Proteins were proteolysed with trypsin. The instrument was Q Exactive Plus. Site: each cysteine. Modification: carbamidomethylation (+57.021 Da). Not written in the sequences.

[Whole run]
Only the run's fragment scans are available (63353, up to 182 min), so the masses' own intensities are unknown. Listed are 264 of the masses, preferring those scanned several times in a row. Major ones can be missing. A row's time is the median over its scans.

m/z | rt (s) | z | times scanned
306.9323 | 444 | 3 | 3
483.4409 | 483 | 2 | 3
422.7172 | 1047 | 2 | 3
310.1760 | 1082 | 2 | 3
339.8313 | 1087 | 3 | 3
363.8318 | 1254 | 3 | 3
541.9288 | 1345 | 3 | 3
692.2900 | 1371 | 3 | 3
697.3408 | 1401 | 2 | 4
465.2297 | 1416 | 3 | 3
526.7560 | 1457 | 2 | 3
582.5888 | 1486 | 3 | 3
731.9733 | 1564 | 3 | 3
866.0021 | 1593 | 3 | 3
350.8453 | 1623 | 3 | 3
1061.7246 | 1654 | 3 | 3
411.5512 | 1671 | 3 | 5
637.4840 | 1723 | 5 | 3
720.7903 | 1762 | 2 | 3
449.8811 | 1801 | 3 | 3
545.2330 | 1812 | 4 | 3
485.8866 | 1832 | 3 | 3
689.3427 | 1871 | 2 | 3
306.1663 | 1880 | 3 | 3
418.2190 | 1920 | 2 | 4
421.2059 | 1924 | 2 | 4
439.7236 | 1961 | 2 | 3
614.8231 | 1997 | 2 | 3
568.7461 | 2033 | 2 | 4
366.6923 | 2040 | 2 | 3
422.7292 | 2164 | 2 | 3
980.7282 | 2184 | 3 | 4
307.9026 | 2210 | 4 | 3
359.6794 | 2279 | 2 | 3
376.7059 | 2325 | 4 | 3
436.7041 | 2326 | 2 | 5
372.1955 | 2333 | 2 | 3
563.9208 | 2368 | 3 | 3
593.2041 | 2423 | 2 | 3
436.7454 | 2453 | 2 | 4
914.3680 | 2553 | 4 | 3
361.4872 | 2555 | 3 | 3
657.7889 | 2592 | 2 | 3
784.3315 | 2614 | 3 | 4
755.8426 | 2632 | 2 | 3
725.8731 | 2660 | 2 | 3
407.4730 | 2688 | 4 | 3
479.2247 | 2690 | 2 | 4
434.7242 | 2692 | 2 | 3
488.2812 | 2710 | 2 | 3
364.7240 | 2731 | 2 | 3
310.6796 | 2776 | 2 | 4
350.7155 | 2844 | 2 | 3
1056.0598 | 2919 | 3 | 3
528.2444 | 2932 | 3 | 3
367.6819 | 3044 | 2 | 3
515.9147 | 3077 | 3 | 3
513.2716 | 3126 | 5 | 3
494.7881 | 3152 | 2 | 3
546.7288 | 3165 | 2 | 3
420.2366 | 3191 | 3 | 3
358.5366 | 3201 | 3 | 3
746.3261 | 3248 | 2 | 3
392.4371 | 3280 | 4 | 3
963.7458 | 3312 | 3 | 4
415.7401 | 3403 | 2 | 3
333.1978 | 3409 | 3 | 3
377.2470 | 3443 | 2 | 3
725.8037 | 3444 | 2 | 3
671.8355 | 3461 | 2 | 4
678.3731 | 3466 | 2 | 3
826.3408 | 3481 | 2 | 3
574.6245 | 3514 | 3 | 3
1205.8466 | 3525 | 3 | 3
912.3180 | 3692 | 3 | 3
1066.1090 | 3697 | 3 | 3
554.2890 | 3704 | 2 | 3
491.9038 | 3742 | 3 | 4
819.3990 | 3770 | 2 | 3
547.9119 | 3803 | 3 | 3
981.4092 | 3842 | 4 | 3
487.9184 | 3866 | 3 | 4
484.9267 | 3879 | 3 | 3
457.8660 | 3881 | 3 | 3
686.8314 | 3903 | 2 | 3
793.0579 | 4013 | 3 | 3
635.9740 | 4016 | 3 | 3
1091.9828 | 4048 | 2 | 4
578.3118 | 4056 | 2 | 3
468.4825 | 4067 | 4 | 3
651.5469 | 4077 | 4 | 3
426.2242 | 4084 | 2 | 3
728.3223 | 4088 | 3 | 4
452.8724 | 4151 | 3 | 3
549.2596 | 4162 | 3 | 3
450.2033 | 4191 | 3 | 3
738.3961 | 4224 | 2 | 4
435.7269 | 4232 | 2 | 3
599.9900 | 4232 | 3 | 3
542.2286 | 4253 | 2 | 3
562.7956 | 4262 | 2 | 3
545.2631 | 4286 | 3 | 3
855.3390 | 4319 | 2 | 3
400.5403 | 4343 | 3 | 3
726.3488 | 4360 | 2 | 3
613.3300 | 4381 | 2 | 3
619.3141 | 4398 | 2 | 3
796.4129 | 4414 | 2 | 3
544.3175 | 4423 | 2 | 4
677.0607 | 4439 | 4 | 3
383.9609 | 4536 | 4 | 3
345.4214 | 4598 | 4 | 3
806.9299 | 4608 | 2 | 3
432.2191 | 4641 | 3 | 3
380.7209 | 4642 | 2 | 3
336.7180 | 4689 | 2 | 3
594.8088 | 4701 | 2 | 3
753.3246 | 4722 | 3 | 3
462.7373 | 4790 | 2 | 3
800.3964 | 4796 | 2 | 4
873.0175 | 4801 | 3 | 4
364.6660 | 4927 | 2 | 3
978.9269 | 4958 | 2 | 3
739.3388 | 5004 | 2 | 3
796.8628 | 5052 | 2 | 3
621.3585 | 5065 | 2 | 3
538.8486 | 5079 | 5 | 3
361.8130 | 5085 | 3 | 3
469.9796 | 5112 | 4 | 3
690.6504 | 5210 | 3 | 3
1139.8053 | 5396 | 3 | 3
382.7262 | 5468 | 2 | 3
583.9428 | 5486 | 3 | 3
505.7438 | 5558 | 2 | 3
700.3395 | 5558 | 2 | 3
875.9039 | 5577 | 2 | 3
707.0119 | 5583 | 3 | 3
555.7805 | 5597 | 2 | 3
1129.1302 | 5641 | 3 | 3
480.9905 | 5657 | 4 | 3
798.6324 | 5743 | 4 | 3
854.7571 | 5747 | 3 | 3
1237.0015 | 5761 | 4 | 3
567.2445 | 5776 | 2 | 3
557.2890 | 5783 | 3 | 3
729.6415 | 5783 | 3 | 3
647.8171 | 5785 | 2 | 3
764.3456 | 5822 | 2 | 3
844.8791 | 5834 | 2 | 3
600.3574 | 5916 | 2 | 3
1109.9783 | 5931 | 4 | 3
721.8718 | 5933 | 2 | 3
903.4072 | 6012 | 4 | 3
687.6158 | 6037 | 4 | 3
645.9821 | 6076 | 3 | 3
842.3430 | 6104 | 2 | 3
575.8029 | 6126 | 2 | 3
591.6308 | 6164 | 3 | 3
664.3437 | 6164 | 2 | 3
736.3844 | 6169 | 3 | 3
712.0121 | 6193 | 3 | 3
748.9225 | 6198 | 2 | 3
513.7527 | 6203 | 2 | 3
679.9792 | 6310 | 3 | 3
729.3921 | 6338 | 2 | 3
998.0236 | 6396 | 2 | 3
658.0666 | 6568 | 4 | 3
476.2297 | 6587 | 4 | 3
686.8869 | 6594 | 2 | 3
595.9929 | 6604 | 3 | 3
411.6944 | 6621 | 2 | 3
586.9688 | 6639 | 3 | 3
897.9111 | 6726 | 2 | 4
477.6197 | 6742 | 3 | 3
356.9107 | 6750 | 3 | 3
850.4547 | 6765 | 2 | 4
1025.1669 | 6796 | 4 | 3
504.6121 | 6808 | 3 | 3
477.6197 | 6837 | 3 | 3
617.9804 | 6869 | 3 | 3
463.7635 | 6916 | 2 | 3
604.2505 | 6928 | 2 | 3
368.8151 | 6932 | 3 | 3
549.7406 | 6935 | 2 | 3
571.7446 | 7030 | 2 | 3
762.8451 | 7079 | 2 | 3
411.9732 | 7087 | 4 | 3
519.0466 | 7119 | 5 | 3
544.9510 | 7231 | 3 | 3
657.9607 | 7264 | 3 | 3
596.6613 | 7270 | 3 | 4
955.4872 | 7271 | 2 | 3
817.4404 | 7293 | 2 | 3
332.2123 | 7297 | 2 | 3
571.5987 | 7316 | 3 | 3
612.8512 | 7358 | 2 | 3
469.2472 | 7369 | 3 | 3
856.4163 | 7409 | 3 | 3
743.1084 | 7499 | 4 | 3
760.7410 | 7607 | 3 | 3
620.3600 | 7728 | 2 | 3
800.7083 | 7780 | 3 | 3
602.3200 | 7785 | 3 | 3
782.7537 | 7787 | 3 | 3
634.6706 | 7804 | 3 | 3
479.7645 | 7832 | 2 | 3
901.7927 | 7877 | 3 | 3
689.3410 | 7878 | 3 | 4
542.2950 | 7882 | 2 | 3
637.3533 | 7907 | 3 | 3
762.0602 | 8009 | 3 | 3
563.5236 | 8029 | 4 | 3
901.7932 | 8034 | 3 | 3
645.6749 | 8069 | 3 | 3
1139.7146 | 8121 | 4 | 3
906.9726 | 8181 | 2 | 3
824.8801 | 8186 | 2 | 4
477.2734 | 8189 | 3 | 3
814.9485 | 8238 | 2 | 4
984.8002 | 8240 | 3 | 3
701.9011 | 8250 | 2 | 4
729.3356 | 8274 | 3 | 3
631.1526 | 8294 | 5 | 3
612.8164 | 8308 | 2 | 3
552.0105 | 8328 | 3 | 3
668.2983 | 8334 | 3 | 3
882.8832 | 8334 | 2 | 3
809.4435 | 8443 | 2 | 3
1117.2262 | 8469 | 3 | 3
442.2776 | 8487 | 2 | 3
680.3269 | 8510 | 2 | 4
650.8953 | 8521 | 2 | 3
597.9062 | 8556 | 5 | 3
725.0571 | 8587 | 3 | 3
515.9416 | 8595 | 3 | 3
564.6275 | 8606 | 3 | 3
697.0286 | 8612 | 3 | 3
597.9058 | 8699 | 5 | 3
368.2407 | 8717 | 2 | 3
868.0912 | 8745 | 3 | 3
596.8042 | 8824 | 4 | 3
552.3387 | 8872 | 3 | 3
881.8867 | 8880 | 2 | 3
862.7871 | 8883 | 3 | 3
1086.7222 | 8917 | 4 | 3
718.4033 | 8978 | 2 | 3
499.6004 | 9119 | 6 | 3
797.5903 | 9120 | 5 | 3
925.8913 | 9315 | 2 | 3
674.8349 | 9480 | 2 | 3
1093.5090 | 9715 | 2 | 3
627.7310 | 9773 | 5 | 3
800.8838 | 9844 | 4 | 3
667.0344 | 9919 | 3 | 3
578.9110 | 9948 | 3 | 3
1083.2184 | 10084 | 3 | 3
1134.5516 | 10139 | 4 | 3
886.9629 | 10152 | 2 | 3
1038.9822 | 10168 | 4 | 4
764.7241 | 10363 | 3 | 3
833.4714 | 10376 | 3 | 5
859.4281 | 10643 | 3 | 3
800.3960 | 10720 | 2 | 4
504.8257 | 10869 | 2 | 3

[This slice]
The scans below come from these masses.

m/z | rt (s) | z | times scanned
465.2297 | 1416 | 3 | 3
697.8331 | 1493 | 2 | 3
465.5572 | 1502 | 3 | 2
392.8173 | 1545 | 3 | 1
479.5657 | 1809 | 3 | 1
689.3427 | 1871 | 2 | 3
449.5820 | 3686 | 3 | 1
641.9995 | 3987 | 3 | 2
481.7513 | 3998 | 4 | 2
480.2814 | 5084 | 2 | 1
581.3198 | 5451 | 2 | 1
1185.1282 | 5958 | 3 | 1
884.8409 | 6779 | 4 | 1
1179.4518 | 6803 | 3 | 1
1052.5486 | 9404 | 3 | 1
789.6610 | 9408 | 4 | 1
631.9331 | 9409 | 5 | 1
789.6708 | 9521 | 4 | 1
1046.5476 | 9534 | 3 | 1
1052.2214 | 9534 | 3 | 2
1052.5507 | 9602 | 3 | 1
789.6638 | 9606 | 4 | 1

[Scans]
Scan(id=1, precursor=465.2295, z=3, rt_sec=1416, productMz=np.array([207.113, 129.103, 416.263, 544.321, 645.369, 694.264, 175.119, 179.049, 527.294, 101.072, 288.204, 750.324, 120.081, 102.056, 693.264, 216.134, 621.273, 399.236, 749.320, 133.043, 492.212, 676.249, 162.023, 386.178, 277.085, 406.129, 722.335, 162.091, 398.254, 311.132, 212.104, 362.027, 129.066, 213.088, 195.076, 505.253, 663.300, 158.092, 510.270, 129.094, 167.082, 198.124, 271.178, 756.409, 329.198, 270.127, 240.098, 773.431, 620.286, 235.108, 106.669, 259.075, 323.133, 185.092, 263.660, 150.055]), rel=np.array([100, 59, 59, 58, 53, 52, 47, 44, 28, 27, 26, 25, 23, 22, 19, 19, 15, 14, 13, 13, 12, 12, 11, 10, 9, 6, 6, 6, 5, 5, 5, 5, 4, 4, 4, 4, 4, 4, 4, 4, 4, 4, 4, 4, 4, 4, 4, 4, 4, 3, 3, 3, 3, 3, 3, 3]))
Proposed peptides:
1. SKM(+15.99)EEQTQQIR: 98%
Fragment assignments: immonium Q 101.07, immonium E 102.06, y1-NH3 158.09, y1 175.12, b2-H2O 198.12, b2 216.13, y2-NH3 271.18, y2 288.20, b5++ 311.13, y3-H2O 398.25, y3-NH3 399.24, internal M(+15.99)EE 406.13, y3 416.26, b4 492.21, y4-NH3 527.29, y4 544.32, y5 645.37, b6 749.32, y6-NH3 756.41, y6 773.43

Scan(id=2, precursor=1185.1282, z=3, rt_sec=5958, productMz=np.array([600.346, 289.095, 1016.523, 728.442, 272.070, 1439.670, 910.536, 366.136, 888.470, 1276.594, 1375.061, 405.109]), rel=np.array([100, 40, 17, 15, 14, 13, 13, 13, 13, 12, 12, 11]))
Proposed peptides:
1. CQCDELCTYYQSCCADYMEQCKPQVTR: 90%
Fragment assignments: b2-NH3 272.07, b2 289.10, internal CDE 405.11, y5 600.35, y6 728.44, y7 888.47, y8 1016.52, y10 1276.59, y11 1439.67

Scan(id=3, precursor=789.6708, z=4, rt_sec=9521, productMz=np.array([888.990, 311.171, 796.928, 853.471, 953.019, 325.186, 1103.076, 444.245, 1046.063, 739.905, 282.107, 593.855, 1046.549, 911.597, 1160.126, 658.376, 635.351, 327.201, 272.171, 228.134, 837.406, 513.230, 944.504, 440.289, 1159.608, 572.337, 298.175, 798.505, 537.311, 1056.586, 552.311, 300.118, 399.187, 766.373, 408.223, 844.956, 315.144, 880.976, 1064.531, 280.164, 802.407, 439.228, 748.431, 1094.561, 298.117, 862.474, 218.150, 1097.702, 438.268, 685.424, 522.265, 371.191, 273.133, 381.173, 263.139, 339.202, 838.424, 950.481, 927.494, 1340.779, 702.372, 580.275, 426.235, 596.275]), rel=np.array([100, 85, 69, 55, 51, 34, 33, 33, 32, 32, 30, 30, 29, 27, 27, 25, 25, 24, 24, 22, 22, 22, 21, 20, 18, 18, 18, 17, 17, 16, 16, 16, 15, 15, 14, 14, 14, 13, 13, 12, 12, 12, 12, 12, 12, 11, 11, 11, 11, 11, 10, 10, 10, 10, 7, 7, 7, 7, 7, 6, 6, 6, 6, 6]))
Proposed peptides:
1. DSPVNPNILNWQALNYEINGYVVIRPR with an M+1 precursor: 99%
Fragment assignments: internal NI 228.13, internal YV 263.14, y2 272.17, b3-H2O 282.11, b3 300.12, internal PVN 311.17, internal WQ 315.14, internal PNI 325.19, a4 371.19, b4-H2O 381.17, b4 399.19, internal PVNP 408.22, internal PNIL 438.27, internal NPNI 439.23, b5 513.23, internal PVNPN 522.27, y9++ 537.31, internal PNILN 552.31, y10++ 593.86, internal PVNPNI 635.35, y11++ 658.38, y12++ 739.91, y13++ 796.93, b8 837.41, y14-NH3++ 844.96, y14++ 853.47, y15++ 888.99, y16-NH3++ 944.50, b9 950.48, y16++ 953.02, y17++ 1046.06, y9-NH3 1056.59, b10 1064.53, y18-NH3++ 1094.56, y18++ 1103.08, y19++ 1159.61

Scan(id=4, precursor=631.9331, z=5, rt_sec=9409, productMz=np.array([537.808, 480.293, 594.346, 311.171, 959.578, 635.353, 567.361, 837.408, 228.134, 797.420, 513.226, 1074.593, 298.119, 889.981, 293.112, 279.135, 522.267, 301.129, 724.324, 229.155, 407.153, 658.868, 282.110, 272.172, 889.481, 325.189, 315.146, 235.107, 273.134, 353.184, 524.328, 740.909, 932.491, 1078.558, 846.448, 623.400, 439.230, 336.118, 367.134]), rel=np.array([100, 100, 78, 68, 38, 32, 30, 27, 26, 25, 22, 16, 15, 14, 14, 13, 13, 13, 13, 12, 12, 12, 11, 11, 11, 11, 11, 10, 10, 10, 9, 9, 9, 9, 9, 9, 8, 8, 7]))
Proposed peptides:
1. DSPVNPNILNWQALNYEIN(+0.98)GYVVIRPR: 90%
Fragment assignments: internal NI 228.13, y2 272.17, internal NW-CO 273.13, b3-H2O 282.11, internal YE 293.11, internal NW 301.13, internal PVN 311.17, internal WQ 315.15, internal PNI 325.19, internal N(+0.98)GY 336.12, internal NYE 407.15, internal NPNI 439.23, y8++ 480.29, b5 513.23, internal PVNPN 522.27, y4-NH3 524.33, y9++ 537.81, y10++ 594.35, y5-NH3 623.40, internal PVNPNI 635.35, y11++ 658.87, b7 724.32, y13++ 797.42, b8 837.41, y15++ 889.48, y15++ iso1 889.98, b9-H2O 932.49, y8 959.58, y9 1074.59

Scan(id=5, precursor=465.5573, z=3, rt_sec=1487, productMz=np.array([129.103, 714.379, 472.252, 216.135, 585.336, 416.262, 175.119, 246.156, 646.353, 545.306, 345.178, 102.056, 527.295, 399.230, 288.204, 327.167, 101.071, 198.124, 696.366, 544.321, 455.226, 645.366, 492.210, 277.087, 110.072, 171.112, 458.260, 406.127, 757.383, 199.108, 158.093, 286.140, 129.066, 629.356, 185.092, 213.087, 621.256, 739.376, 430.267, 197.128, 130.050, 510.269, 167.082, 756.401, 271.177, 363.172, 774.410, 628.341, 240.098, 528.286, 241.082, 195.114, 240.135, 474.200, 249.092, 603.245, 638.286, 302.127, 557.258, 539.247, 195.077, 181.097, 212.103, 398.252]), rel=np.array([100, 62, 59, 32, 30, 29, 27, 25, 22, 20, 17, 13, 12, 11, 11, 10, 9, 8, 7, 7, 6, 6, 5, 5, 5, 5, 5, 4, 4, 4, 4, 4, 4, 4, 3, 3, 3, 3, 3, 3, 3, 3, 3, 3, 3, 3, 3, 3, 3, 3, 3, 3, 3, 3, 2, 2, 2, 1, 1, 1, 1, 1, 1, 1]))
Against scan 1, this peptide measures about 0.98 Da heavier. Recurring here: that scan's b2, b4, y1, y2 and y3. Shifted by that mass: scan 1's y4 to 545.31, y5 to 646.35, y6 to 774.41.
Proposed peptides:
1. SKM(+15.99)EEQTQ(+0.98)QIR: 90%
2. SKM(+15.99)EEQ(+0.98)TQQIR: 5%
Fragment assignments for the first candidate: immonium Q 101.07, immonium E 102.06, y1-NH3 158.09, y1 175.12, b2-H2O 198.12, b2-NH3 199.11, b2 216.14, y2-NH3 271.18, y2 288.20, b5-H2O++ 302.13, b3 363.17, y3-H2O 398.25, internal M(+15.99)EE 406.13, y3 416.26, b4-H2O 474.20, b4 492.21, y4-H2O 527.30, y4 545.31, b5-CH4SO 557.26, b5-H2O 603.25, b5 621.26, y5-H2O 628.34, y5 646.35, y6-H2O 756.40, y6-NH3 757.38, y6 774.41

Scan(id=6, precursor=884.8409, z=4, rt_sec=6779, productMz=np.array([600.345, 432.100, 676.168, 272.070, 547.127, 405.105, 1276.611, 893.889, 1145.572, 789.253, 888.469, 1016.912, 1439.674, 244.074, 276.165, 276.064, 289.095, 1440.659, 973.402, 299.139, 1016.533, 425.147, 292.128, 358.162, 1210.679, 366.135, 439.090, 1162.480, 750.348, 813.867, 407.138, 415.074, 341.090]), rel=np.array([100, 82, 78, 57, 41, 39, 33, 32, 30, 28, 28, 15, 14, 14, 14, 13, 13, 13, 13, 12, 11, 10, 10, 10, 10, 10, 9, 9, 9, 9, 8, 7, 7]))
Compared with scan 2, this peptide measures about 17.03 Da lighter. Shared peaks include scan 2's y5, y7, y8, y10 and y11. Moved by the same mass: scan 2's b2 to 272.07.
Proposed peptides:
1. CQ(-17.03)CDELCTYYQSCCADYMEQCKPQVTR: 75%
Fragment assignments: a2 244.07, b2 272.07, internal CD 276.06, y2 276.17, internal QC 289.10, internal YQ 292.13, internal DEL 358.16, internal CDE 405.11, internal CTY-H2O 407.14, b3-NH3 415.07, internal CTY 425.15, b3 432.10, b4 547.13, y5 600.35, b5 676.17, b6 789.25, y7 888.47, y15++ 973.40, y8 1016.53, y16++ 1016.91, y9 1145.57, y18++ 1162.48, y10 1276.61, y11 1439.67

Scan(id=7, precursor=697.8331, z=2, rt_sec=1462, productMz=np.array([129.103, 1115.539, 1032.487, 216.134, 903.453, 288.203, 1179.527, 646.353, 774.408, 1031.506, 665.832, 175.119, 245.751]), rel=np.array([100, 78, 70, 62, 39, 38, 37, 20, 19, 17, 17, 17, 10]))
The same neutral mass as scan 5, at another charge and at about the same time. A modification may sit on another residue here, which would move the fragments between the two sites. The peaks in common include scan 5's b2, y1, y2, y5 and y6.
Proposed peptides:
1. SKM(+15.99)EEQTQQ(+0.98)IR: 70%
2. SKM(+15.99)EEQTQ(+0.98)QIR: 25%
Fragment assignments for the first candidate: y1 175.12, b2 216.13, y2 288.20, y5 646.35, prec-CH4SO++ 665.83, y6 774.41, y7 903.45, y8 1032.49, y9-CH4SO 1115.54, y9 1179.53

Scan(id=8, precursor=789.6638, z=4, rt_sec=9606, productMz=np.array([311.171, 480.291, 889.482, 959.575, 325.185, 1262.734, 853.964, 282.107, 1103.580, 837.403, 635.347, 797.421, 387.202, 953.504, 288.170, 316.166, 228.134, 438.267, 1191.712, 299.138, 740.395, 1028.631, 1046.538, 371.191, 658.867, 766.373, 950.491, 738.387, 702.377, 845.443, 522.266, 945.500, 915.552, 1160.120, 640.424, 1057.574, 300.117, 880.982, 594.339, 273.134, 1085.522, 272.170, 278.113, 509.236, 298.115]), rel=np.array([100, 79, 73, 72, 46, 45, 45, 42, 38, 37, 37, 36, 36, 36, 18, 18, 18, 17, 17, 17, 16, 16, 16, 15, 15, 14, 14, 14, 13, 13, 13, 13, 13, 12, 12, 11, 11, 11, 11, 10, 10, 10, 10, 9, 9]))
The same neutral mass as scan 4, in a different charge state, but 3 min later. The peaks in common include that scan's b8, y2, y8, y8++, y10++, y11++, y13++ and y15++.
Proposed peptides:
1. DSPVNPNILNWQALNYEIN(+0.98)GYVVIRPR: 99%
Fragment assignments: internal NI 228.13, y2 272.17, internal NY 278.11, b3-H2O 282.11, b3 300.12, internal PVN 311.17, internal PNI 325.19, internal PNIL 438.27, y8++ 480.29, internal PVNPN 522.27, y10++ 594.34, internal PVNPNI 635.35, y5 640.42, y11++ 658.87, internal PNILNW 738.39, y12++ 740.40, y13++ 797.42, b8 837.40, y14-NH3++ 845.44, y14++ 853.96, y15-NH3++ 880.98, y15++ 889.48, b9 950.49, y16++ 953.50, y8 959.58, y17++ 1046.54, y9-NH3 1057.57, y18++ 1103.58, y19++ 1160.12

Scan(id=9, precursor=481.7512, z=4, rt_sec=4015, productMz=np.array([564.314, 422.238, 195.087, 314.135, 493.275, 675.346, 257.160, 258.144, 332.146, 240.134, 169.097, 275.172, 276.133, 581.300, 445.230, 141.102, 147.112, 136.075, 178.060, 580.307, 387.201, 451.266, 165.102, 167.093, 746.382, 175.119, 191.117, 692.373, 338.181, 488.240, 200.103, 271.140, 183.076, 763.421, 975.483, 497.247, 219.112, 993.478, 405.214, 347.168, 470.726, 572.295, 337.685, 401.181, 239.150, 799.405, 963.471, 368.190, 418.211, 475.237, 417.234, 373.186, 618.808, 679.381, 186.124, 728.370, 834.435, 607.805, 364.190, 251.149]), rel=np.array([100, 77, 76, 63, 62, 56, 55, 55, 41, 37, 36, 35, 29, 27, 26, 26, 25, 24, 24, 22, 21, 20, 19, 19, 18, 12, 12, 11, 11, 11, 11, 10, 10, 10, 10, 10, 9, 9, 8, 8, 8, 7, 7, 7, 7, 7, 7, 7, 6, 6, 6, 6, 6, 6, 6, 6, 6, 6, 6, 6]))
Proposed peptides:
1. GHHLGKDFTPAAQAAFQK: 99%
Fragment assignments: internal PA-CO 141.10, y1 147.11, a2 167.09, internal PA 169.10, internal GK 186.12, internal AF-CO 191.12, b2 195.09, internal AQ 200.10, internal AF 219.11, internal PAA 240.13, internal HL 251.15, y2-H2O 257.16, y2-NH3 258.14, internal AAQ 271.14, y2 275.17, internal FQ 276.13, b3-H2O 314.14, b3 332.15, y6-NH3++ 338.18, internal AFQ 347.17, b10+++ 364.19, internal PAAQ 368.19, b7++ 373.19, y3-NH3 405.21, a4 417.23, internal QAAF 418.21, y3 422.24, b4 445.23, b9-H2O++ 488.24, y4 493.28, b9++ 497.25, y5 564.31, b11-H2O++ 572.30, b11++ 581.30, b12-H2O++ 607.81, y6-NH3 675.35, y6 692.37, y7-NH3 746.38, y8 834.44, b9-H2O 975.48, b9 993.48

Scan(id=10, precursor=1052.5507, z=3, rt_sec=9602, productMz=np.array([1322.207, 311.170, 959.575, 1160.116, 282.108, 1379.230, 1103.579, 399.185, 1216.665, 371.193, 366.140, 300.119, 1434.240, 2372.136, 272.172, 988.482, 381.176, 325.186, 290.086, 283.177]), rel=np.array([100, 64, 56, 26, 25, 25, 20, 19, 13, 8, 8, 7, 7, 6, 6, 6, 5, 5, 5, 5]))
Same neutral mass as scan 8, in a different charge state and at about the same time. Shared peaks include that scan's b3, y2, y8, y18++ and y19++.
Proposed peptides:
1. DSPVNPNILNWQALNYEIN(+0.98)GYVVIRPR: 80%
Fragment assignments: y2 272.17, b3-H2O 282.11, b3 300.12, internal PVN 311.17, internal PNI 325.19, a4 371.19, b4-H2O 381.18, b4 399.19, y8 959.58, y18++ 1103.58, y19++ 1160.12, y20++ 1216.67, y22++ 1322.21, y23++ 1379.23

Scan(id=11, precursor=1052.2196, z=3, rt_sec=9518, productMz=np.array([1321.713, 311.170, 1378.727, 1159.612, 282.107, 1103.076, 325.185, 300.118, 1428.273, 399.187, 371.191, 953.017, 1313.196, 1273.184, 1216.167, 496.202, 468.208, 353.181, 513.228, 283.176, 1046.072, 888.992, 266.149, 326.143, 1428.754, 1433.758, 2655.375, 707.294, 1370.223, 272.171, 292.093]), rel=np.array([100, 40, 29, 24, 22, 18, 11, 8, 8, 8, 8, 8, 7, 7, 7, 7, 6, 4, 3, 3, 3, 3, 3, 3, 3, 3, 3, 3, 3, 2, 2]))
Relative to scan 8, this peptide measures about 0.99 Da lighter. Shared peaks include that scan's b3 and y2. Shifted by that mass, divided by the ion's charge: that scan's y15++ to 888.99, y16++ to 953.02, y18++ to 1103.08, y19++ to 1159.61.
Proposed peptides:
1. DSPVNPNILNWQALNYEINGYVVIRPR: 90%
Fragment assignments: y2 272.17, b3-H2O 282.11, b3 300.12, internal PVN 311.17, internal PNI 325.19, internal NPN 326.14, a4 371.19, b4 399.19, b5-NH3 496.20, b5 513.23, b7-NH3 707.29, y15++ 888.99, y16++ 953.02, y17++ 1046.07, y18++ 1103.08, y19++ 1159.61, y20++ 1216.17, y21++ 1273.18, y22-NH3++ 1313.20, y22++ 1321.71, y23-NH3++ 1370.22, y23++ 1378.73, y24++ 1428.27

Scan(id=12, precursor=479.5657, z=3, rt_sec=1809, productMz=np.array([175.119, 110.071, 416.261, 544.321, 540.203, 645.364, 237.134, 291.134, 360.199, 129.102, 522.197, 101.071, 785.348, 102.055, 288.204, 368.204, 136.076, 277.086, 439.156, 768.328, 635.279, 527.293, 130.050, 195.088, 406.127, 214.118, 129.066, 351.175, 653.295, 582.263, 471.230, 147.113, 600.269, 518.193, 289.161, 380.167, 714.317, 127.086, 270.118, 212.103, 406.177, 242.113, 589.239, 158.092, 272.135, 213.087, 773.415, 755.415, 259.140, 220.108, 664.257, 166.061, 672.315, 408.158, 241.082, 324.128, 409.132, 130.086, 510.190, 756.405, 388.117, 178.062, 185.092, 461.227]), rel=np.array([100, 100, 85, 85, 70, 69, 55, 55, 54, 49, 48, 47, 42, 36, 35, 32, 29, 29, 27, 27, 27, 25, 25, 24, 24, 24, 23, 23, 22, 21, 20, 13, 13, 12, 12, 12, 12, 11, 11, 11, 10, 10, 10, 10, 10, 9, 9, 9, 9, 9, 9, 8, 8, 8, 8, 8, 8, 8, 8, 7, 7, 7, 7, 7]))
Relative to scan 1, the neutral mass is about 43.01 Da heavier. Recurring here: scan 1's y1, y2, y3, y4, y5 and y6. Moved by the same mass: scan 1's b2 to 259.14.
Proposed peptides:
1. (+43.01)-SKM(+15.99)EEQTQQIR: 90%
Fragment assignments: immonium Q 101.07, immonium E 102.06, y1-NH3 158.09, y1 175.12, b2-NH3 242.11, b2 259.14, y2 288.20, internal M(+15.99)EE-H2O 388.12, internal M(+15.99)EE 406.13, b3 406.18, y3 416.26, b4-NH3 518.19, y4-NH3 527.29, y4 544.32, y5 645.36, b5 664.26, y6-H2O 755.42, y6-NH3 756.41, y6 773.42

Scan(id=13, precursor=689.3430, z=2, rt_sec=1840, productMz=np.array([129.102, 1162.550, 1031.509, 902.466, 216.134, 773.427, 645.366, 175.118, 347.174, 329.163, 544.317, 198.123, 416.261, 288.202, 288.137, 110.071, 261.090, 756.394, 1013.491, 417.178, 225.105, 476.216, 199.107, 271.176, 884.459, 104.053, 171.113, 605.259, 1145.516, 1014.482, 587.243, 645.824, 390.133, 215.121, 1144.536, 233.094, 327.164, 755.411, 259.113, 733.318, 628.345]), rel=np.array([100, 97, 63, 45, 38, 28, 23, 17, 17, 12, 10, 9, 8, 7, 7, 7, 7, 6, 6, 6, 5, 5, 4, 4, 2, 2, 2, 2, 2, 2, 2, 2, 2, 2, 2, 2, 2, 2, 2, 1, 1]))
Relative to scan 1, the neutral mass is about 16.00 Da lighter. The peaks in common include scan 1's b2, y1, y2, y3, y4, y5 and y6. Moved by the same mass: that scan's b4 to 476.22, b6 to 733.32.
Proposed peptides:
1. SKMEEQTQQIR: 99%
Fragment assignments: immonium M 104.05, y1 175.12, b2-H2O 198.12, b2-NH3 199.11, b2 216.13, internal ME-CO 233.09, internal ME 261.09, y2-NH3 271.18, y2 288.20, b3-H2O 329.16, b3 347.17, internal MEE 390.13, y3 416.26, b4 476.22, y4 544.32, b5-H2O 587.24, b5 605.26, y5-NH3 628.35, y5 645.37, y10++ 645.82, b6 733.32, y6-H2O 755.41, y6-NH3 756.39, y6 773.43, y7-H2O 884.46, y7 902.47, y8-H2O 1013.49, y8-NH3 1014.48, y8 1031.51, y9-H2O 1144.54, y9-NH3 1145.52, y9 1162.55

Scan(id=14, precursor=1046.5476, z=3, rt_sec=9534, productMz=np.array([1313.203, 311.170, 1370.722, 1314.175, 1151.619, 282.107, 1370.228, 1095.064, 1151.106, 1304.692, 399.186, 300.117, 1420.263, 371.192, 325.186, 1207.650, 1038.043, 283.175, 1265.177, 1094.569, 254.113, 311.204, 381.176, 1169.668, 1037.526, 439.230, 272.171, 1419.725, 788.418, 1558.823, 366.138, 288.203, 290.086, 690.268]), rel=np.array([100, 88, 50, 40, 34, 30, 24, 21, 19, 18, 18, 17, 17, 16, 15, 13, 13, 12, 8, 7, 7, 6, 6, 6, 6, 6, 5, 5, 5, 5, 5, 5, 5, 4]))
Proposed peptides:
1. DSPVNPNILNWQALNYEIN(-17.03)GYVVIRPR: 20%
2. DSPVNPNILNWQALN(-17.03)YEINGYVVIRPR: 15%
Fragment assignments for the first candidate: y2 272.17, b3-H2O 282.11, b3 300.12, internal PVN 311.17, internal PNI 325.19, a4 371.19, b4-H2O 381.18, b4 399.19, internal NPNI 439.23, y13++ 788.42, y18++ 1094.57, y19++ 1151.11, y10 1169.67, y20++ 1207.65, y22-NH3++ 1304.69, y22++ 1313.20, y23++ 1370.23, y23++ iso1 1370.72

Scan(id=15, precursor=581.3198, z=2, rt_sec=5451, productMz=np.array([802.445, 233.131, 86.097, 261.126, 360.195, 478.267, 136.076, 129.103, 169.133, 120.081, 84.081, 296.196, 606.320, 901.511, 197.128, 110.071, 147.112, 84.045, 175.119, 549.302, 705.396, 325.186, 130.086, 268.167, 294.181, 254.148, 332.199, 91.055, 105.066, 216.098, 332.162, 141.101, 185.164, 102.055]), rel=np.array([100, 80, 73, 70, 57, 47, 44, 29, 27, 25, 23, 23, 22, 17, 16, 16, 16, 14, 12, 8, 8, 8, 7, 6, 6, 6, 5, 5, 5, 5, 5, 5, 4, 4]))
Proposed peptides:
1. M(+15.99)IVPVGAPSFK: 99%
Fragment assignments: immonium K-NH3 84.08, immonium L/I 86.10, immonium F 120.08, y1-H2O 129.10, y1-NH3 130.09, y1 147.11, b2-CH4SO 197.13, a2 233.13, internal PVG 254.15, b2 261.13, y2 294.18, b3-CH4SO 296.20, internal PVGA 325.19, internal PSF 332.16, a3 332.20, b3 360.20, y4 478.27, y5 549.30, y6 606.32, y7 705.40, y8 802.45, y9 901.51

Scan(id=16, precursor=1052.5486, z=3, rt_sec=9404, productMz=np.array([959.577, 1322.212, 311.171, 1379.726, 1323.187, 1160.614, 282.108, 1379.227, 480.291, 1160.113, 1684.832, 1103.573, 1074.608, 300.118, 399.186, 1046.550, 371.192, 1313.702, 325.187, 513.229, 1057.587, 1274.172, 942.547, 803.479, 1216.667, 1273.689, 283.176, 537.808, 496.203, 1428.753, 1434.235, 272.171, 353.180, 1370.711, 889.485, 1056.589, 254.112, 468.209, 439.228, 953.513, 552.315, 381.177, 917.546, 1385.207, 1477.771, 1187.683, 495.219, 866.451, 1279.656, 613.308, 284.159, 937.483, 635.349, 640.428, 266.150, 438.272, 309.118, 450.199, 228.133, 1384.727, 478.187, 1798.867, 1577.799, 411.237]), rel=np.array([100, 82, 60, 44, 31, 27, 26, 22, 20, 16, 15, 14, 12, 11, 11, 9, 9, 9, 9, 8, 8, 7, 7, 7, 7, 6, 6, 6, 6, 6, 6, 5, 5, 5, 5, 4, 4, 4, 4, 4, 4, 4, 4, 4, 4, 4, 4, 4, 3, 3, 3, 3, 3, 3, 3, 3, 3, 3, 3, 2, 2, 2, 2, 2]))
The same neutral mass as scan 8, in a different charge state, but 3 min earlier. Recurring here: scan 8's y5, y8, y8++, y15++, y16++, y17++, y18++ and y19++.
Proposed peptides:
1. DSPVNPNILNWQALNYEIN(+0.98)GYVVIRPR: 99%
Fragment assignments: internal NI 228.13, internal SPV-H2O 266.15, y2 272.17, b3-H2O 282.11, internal SPV 284.16, b3 300.12, internal PVN 311.17, internal PNI 325.19, a4 371.19, b4-H2O 381.18, b4 399.19, internal PNIL 438.27, internal NPNI 439.23, y8++ 480.29, b5-H2O 495.22, b5-NH3 496.20, b5 513.23, y9++ 537.81, internal PNILN 552.32, internal PVNPNI 635.35, y5 640.43, y15++ 889.49, y8-NH3 942.55, y16++ 953.51, y8 959.58, y17++ 1046.55, y9-NH3 1057.59, y9 1074.61, y18++ 1103.57, y19++ 1160.11, y19++ iso1 1160.61, y10 1187.68, y20++ 1216.67, y21++ 1273.69, y22-NH3++ 1313.70, y22++ 1322.21, y23-NH3++ 1370.71, y23++ 1379.23, y23++ iso1 1379.73, y24++ 1428.75, b25-NH3++ 1434.24

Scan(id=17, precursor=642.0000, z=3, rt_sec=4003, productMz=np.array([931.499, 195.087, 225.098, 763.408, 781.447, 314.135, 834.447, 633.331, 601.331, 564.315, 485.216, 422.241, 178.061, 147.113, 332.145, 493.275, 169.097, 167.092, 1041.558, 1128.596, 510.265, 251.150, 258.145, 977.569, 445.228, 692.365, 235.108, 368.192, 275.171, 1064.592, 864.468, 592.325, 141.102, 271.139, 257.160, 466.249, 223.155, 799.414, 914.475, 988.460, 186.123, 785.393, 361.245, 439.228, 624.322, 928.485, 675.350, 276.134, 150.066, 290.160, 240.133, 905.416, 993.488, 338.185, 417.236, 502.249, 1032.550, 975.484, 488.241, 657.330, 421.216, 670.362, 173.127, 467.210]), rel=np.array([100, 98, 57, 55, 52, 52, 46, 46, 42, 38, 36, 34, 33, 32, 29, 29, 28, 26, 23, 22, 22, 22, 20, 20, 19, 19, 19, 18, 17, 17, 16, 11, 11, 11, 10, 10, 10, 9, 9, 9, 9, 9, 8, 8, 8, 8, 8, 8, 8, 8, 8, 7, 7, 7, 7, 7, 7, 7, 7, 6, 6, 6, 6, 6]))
Same neutral mass as scan 9, in a different charge state and at about the same time. Shared peaks include that scan's b9, y1, y2, y3, y4, y5, y6 and y8.
Proposed peptides:
1. GHHLGKDFTPAAQAAFQK: 99%
Fragment assignments: internal PA-CO 141.10, y1 147.11, a2 167.09, internal PA 169.10, internal GK 186.12, b2 195.09, internal HL-CO 223.16, internal PAA 240.13, internal HL 251.15, y2-H2O 257.16, y2-NH3 258.15, internal AAQ 271.14, y2 275.17, internal FQ 276.13, b3-H2O 314.14, b3 332.15, internal PAAQ 368.19, a4 417.24, y3 422.24, internal PAAQA 439.23, b4 445.23, y9++ 466.25, b9-H2O++ 488.24, y4 493.28, b5 502.25, internal PAAQAA 510.27, y5 564.32, y6-NH3 675.35, y6 692.37, y7 763.41, y8 834.45, y9-NH3 914.48, y9 931.50, b9-H2O 975.48, b9 993.49, y10 1032.55

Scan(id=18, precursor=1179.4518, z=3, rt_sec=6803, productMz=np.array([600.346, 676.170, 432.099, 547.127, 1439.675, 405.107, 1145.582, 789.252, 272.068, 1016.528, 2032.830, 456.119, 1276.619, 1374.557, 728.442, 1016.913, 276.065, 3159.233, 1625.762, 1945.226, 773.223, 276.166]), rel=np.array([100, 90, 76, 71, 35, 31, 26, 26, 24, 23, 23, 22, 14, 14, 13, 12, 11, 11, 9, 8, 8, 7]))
Compared with scan 2, this peptide measures about 17.03 Da lighter. The peaks in common include scan 2's y5, y6, y8, y10 and y11. Moved by the same mass: scan 2's b2 to 272.07.
Proposed peptides:
1. CQ(-17.03)CDELCTYYQSCCADYMEQCKPQVTR: 75%
Fragment assignments: b2 272.07, internal CD 276.07, y2 276.17, internal CDE 405.11, b3 432.10, b4 547.13, y5 600.35, b5 676.17, y6 728.44, b6 789.25, y8 1016.53, y16++ 1016.91, y9 1145.58, y10 1276.62, y21++ 1374.56, y11 1439.68, y16 2032.83

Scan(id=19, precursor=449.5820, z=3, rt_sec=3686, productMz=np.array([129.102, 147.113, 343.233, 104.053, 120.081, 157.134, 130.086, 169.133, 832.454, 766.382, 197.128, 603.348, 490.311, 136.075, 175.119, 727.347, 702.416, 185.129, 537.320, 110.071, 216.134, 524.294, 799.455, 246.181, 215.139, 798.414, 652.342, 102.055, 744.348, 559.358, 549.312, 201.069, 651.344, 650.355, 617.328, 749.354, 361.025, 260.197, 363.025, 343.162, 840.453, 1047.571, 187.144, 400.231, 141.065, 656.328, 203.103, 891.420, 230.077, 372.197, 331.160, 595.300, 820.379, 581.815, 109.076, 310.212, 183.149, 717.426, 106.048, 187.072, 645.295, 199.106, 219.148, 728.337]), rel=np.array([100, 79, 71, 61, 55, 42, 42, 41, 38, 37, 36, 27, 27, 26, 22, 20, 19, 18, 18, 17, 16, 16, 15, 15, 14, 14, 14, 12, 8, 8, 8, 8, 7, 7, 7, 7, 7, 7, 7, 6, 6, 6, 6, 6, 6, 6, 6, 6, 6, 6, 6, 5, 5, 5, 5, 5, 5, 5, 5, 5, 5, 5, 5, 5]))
Proposed peptides:
1. IADSKDQVFPVK: 99%
Fragment assignments: immonium F 120.08, y1-H2O 129.10, y1-NH3 130.09, y1 147.11, a2 157.13, b2 185.13, y2 246.18, internal DSK 331.16, internal DQV 343.16, y3 343.23, y9++ 524.29, y10++ 581.82, y11++ 617.33, y6 717.43, y7 832.45, y9 1047.57

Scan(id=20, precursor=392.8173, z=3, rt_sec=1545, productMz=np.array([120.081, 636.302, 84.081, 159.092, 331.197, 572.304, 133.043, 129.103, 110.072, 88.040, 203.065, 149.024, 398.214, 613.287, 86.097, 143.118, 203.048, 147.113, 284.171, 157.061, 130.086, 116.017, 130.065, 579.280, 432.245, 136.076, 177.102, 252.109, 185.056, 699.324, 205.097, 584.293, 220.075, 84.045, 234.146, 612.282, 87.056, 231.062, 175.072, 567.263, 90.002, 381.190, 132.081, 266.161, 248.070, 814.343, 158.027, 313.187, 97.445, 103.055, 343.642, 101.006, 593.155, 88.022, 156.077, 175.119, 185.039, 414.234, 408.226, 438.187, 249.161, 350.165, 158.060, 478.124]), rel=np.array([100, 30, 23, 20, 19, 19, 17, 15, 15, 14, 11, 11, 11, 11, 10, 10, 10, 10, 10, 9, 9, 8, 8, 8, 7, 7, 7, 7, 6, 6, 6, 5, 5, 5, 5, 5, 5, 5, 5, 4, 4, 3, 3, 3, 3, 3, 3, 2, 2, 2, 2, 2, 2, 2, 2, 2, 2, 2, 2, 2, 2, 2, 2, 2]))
Proposed peptides:
1. CSDDDWNHK: 99%
Fragment assignments: immonium K-NH3 84.08, immonium N 87.06, immonium D 88.04, immonium H 110.07, y1-H2O 129.10, y1-NH3 130.09, a1 133.04, y1 147.11, immonium W 159.09, a2 220.08, b2 248.07, y2-H2O 266.16, y2 284.17, y5++ 350.17, y3-NH3 381.19, y3 398.21, internal WNH 438.19, b4 478.12, y4-NH3 567.26, y4 584.29, b5 593.16, y5 699.32, y6 814.34

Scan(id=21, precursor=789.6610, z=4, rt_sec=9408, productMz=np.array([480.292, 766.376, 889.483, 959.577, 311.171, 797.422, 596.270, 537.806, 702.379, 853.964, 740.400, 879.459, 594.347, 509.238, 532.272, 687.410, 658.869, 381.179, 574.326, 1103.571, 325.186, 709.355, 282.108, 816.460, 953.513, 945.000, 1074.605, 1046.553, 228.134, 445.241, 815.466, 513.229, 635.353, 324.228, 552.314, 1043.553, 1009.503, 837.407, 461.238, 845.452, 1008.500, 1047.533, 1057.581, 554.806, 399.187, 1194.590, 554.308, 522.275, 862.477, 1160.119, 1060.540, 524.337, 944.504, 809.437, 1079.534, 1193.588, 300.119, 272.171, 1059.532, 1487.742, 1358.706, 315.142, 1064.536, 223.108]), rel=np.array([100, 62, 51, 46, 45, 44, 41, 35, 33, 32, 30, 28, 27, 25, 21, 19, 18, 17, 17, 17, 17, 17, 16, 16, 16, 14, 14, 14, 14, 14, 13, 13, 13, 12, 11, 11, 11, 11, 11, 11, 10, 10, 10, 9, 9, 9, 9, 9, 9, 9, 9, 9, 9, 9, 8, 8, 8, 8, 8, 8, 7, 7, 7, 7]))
Same neutral mass as scan 16, in a different charge state and at about the same time. Recurring here: scan 16's y8++, y9, y9++, y15++, y16++, y17++, y18++ and y19++.
Proposed peptides:
1. DSPVNPNILNWQALNYEIN(+0.98)GYVVIRPR: 99%
Fragment assignments: internal NI 228.13, y2 272.17, b3-H2O 282.11, b3 300.12, internal PVN 311.17, internal WQ 315.14, internal PNI 325.19, b4-H2O 381.18, b4 399.19, y8++ 480.29, b5 513.23, y9++ 537.81, internal PNILN 552.31, y10++ 594.35, internal PVNPNI 635.35, y11++ 658.87, y12++ 740.40, y13++ 797.42, b8 837.41, y14-NH3++ 845.45, y14++ 853.96, y15++ 889.48, y16-H2O++ 944.50, y16-NH3++ 945.00, y16++ 953.51, y8 959.58, y17++ 1046.55, y9-NH3 1057.58, b10 1064.54, y9 1074.61, y18++ 1103.57, y19++ 1160.12

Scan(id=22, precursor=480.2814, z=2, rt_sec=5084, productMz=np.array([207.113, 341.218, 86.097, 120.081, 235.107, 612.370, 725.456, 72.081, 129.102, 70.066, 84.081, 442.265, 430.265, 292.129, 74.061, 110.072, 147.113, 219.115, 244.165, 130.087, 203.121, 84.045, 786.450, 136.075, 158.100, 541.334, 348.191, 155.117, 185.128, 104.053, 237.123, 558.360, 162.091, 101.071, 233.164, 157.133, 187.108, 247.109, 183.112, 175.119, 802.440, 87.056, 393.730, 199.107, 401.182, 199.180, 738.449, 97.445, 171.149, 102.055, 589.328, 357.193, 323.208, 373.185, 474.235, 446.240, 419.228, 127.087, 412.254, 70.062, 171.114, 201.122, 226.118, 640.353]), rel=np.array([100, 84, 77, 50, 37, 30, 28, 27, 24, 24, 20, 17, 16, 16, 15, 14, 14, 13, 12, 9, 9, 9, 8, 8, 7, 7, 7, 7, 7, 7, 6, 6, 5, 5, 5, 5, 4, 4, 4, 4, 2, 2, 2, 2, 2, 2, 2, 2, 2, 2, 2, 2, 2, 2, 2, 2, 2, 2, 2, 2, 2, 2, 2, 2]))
Proposed peptides:
1. SFLAVTPPK: 99%
Fragment assignments: immonium P 70.07, immonium V 72.08, immonium T 74.06, immonium K-NH3 84.08, immonium L/I 86.10, immonium F 120.08, y1-H2O 129.10, y1-NH3 130.09, y1 147.11, internal LA-CO 157.13, internal AV 171.11, internal VT-H2O 183.11, internal LA 185.13, internal TP 199.11, internal VT 201.12, a2 207.11, b2 235.11, y2 244.17, y3-H2O 323.21, y3 341.22, b3 348.19, b4 419.23, y4 442.27, y5 541.33, y6 612.37, y7 725.46

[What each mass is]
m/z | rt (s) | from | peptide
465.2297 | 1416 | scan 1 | SKM(+15.99)EEQTQQIR
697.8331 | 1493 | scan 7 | SKM(+15.99)EEQTQQ(+0.98)IR (site uncertain)
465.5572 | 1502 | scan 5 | SKM(+15.99)EEQTQ(+0.98)QIR (site uncertain)
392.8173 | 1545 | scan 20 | CSDDDWNHK
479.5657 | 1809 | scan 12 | (+43.01)-SKM(+15.99)EEQTQQIR
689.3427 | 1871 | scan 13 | SKMEEQTQQIR
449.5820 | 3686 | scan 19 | IADSKDQVFPVK
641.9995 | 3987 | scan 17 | GHHLGKDFTPAAQAAFQK
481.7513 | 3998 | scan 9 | GHHLGKDFTPAAQAAFQK
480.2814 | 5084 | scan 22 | SFLAVTPPK
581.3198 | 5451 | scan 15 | M(+15.99)IVPVGAPSFK
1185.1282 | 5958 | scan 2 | CQCDELCTYYQSCCADYMEQCKPQVTR
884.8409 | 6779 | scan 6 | CQ(-17.03)CDELCTYYQSCCADYMEQCKPQVTR (uncertain)
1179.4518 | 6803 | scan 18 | CQ(-17.03)CDELCTYYQSCCADYMEQCKPQVTR (uncertain)
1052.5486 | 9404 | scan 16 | DSPVNPNILNWQALNYEIN(+0.98)GYVVIRPR
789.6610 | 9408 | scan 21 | DSPVNPNILNWQALNYEIN(+0.98)GYVVIRPR
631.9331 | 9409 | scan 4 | DSPVNPNILNWQALNYEIN(+0.98)GYVVIRPR
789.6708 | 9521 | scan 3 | DSPVNPNILNWQALNYEINGYVVIRPR with an M+1 precursor
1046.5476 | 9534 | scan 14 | DSPVNPNILNWQALNYEIN(-17.03)GYVVIRPR (only a guess)
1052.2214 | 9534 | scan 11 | DSPVNPNILNWQALNYEINGYVVIRPR
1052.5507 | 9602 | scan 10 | DSPVNPNILNWQALNYEIN(+0.98)GYVVIRPR (uncertain)
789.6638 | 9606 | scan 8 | DSPVNPNILNWQALNYEIN(+0.98)GYVVIRPR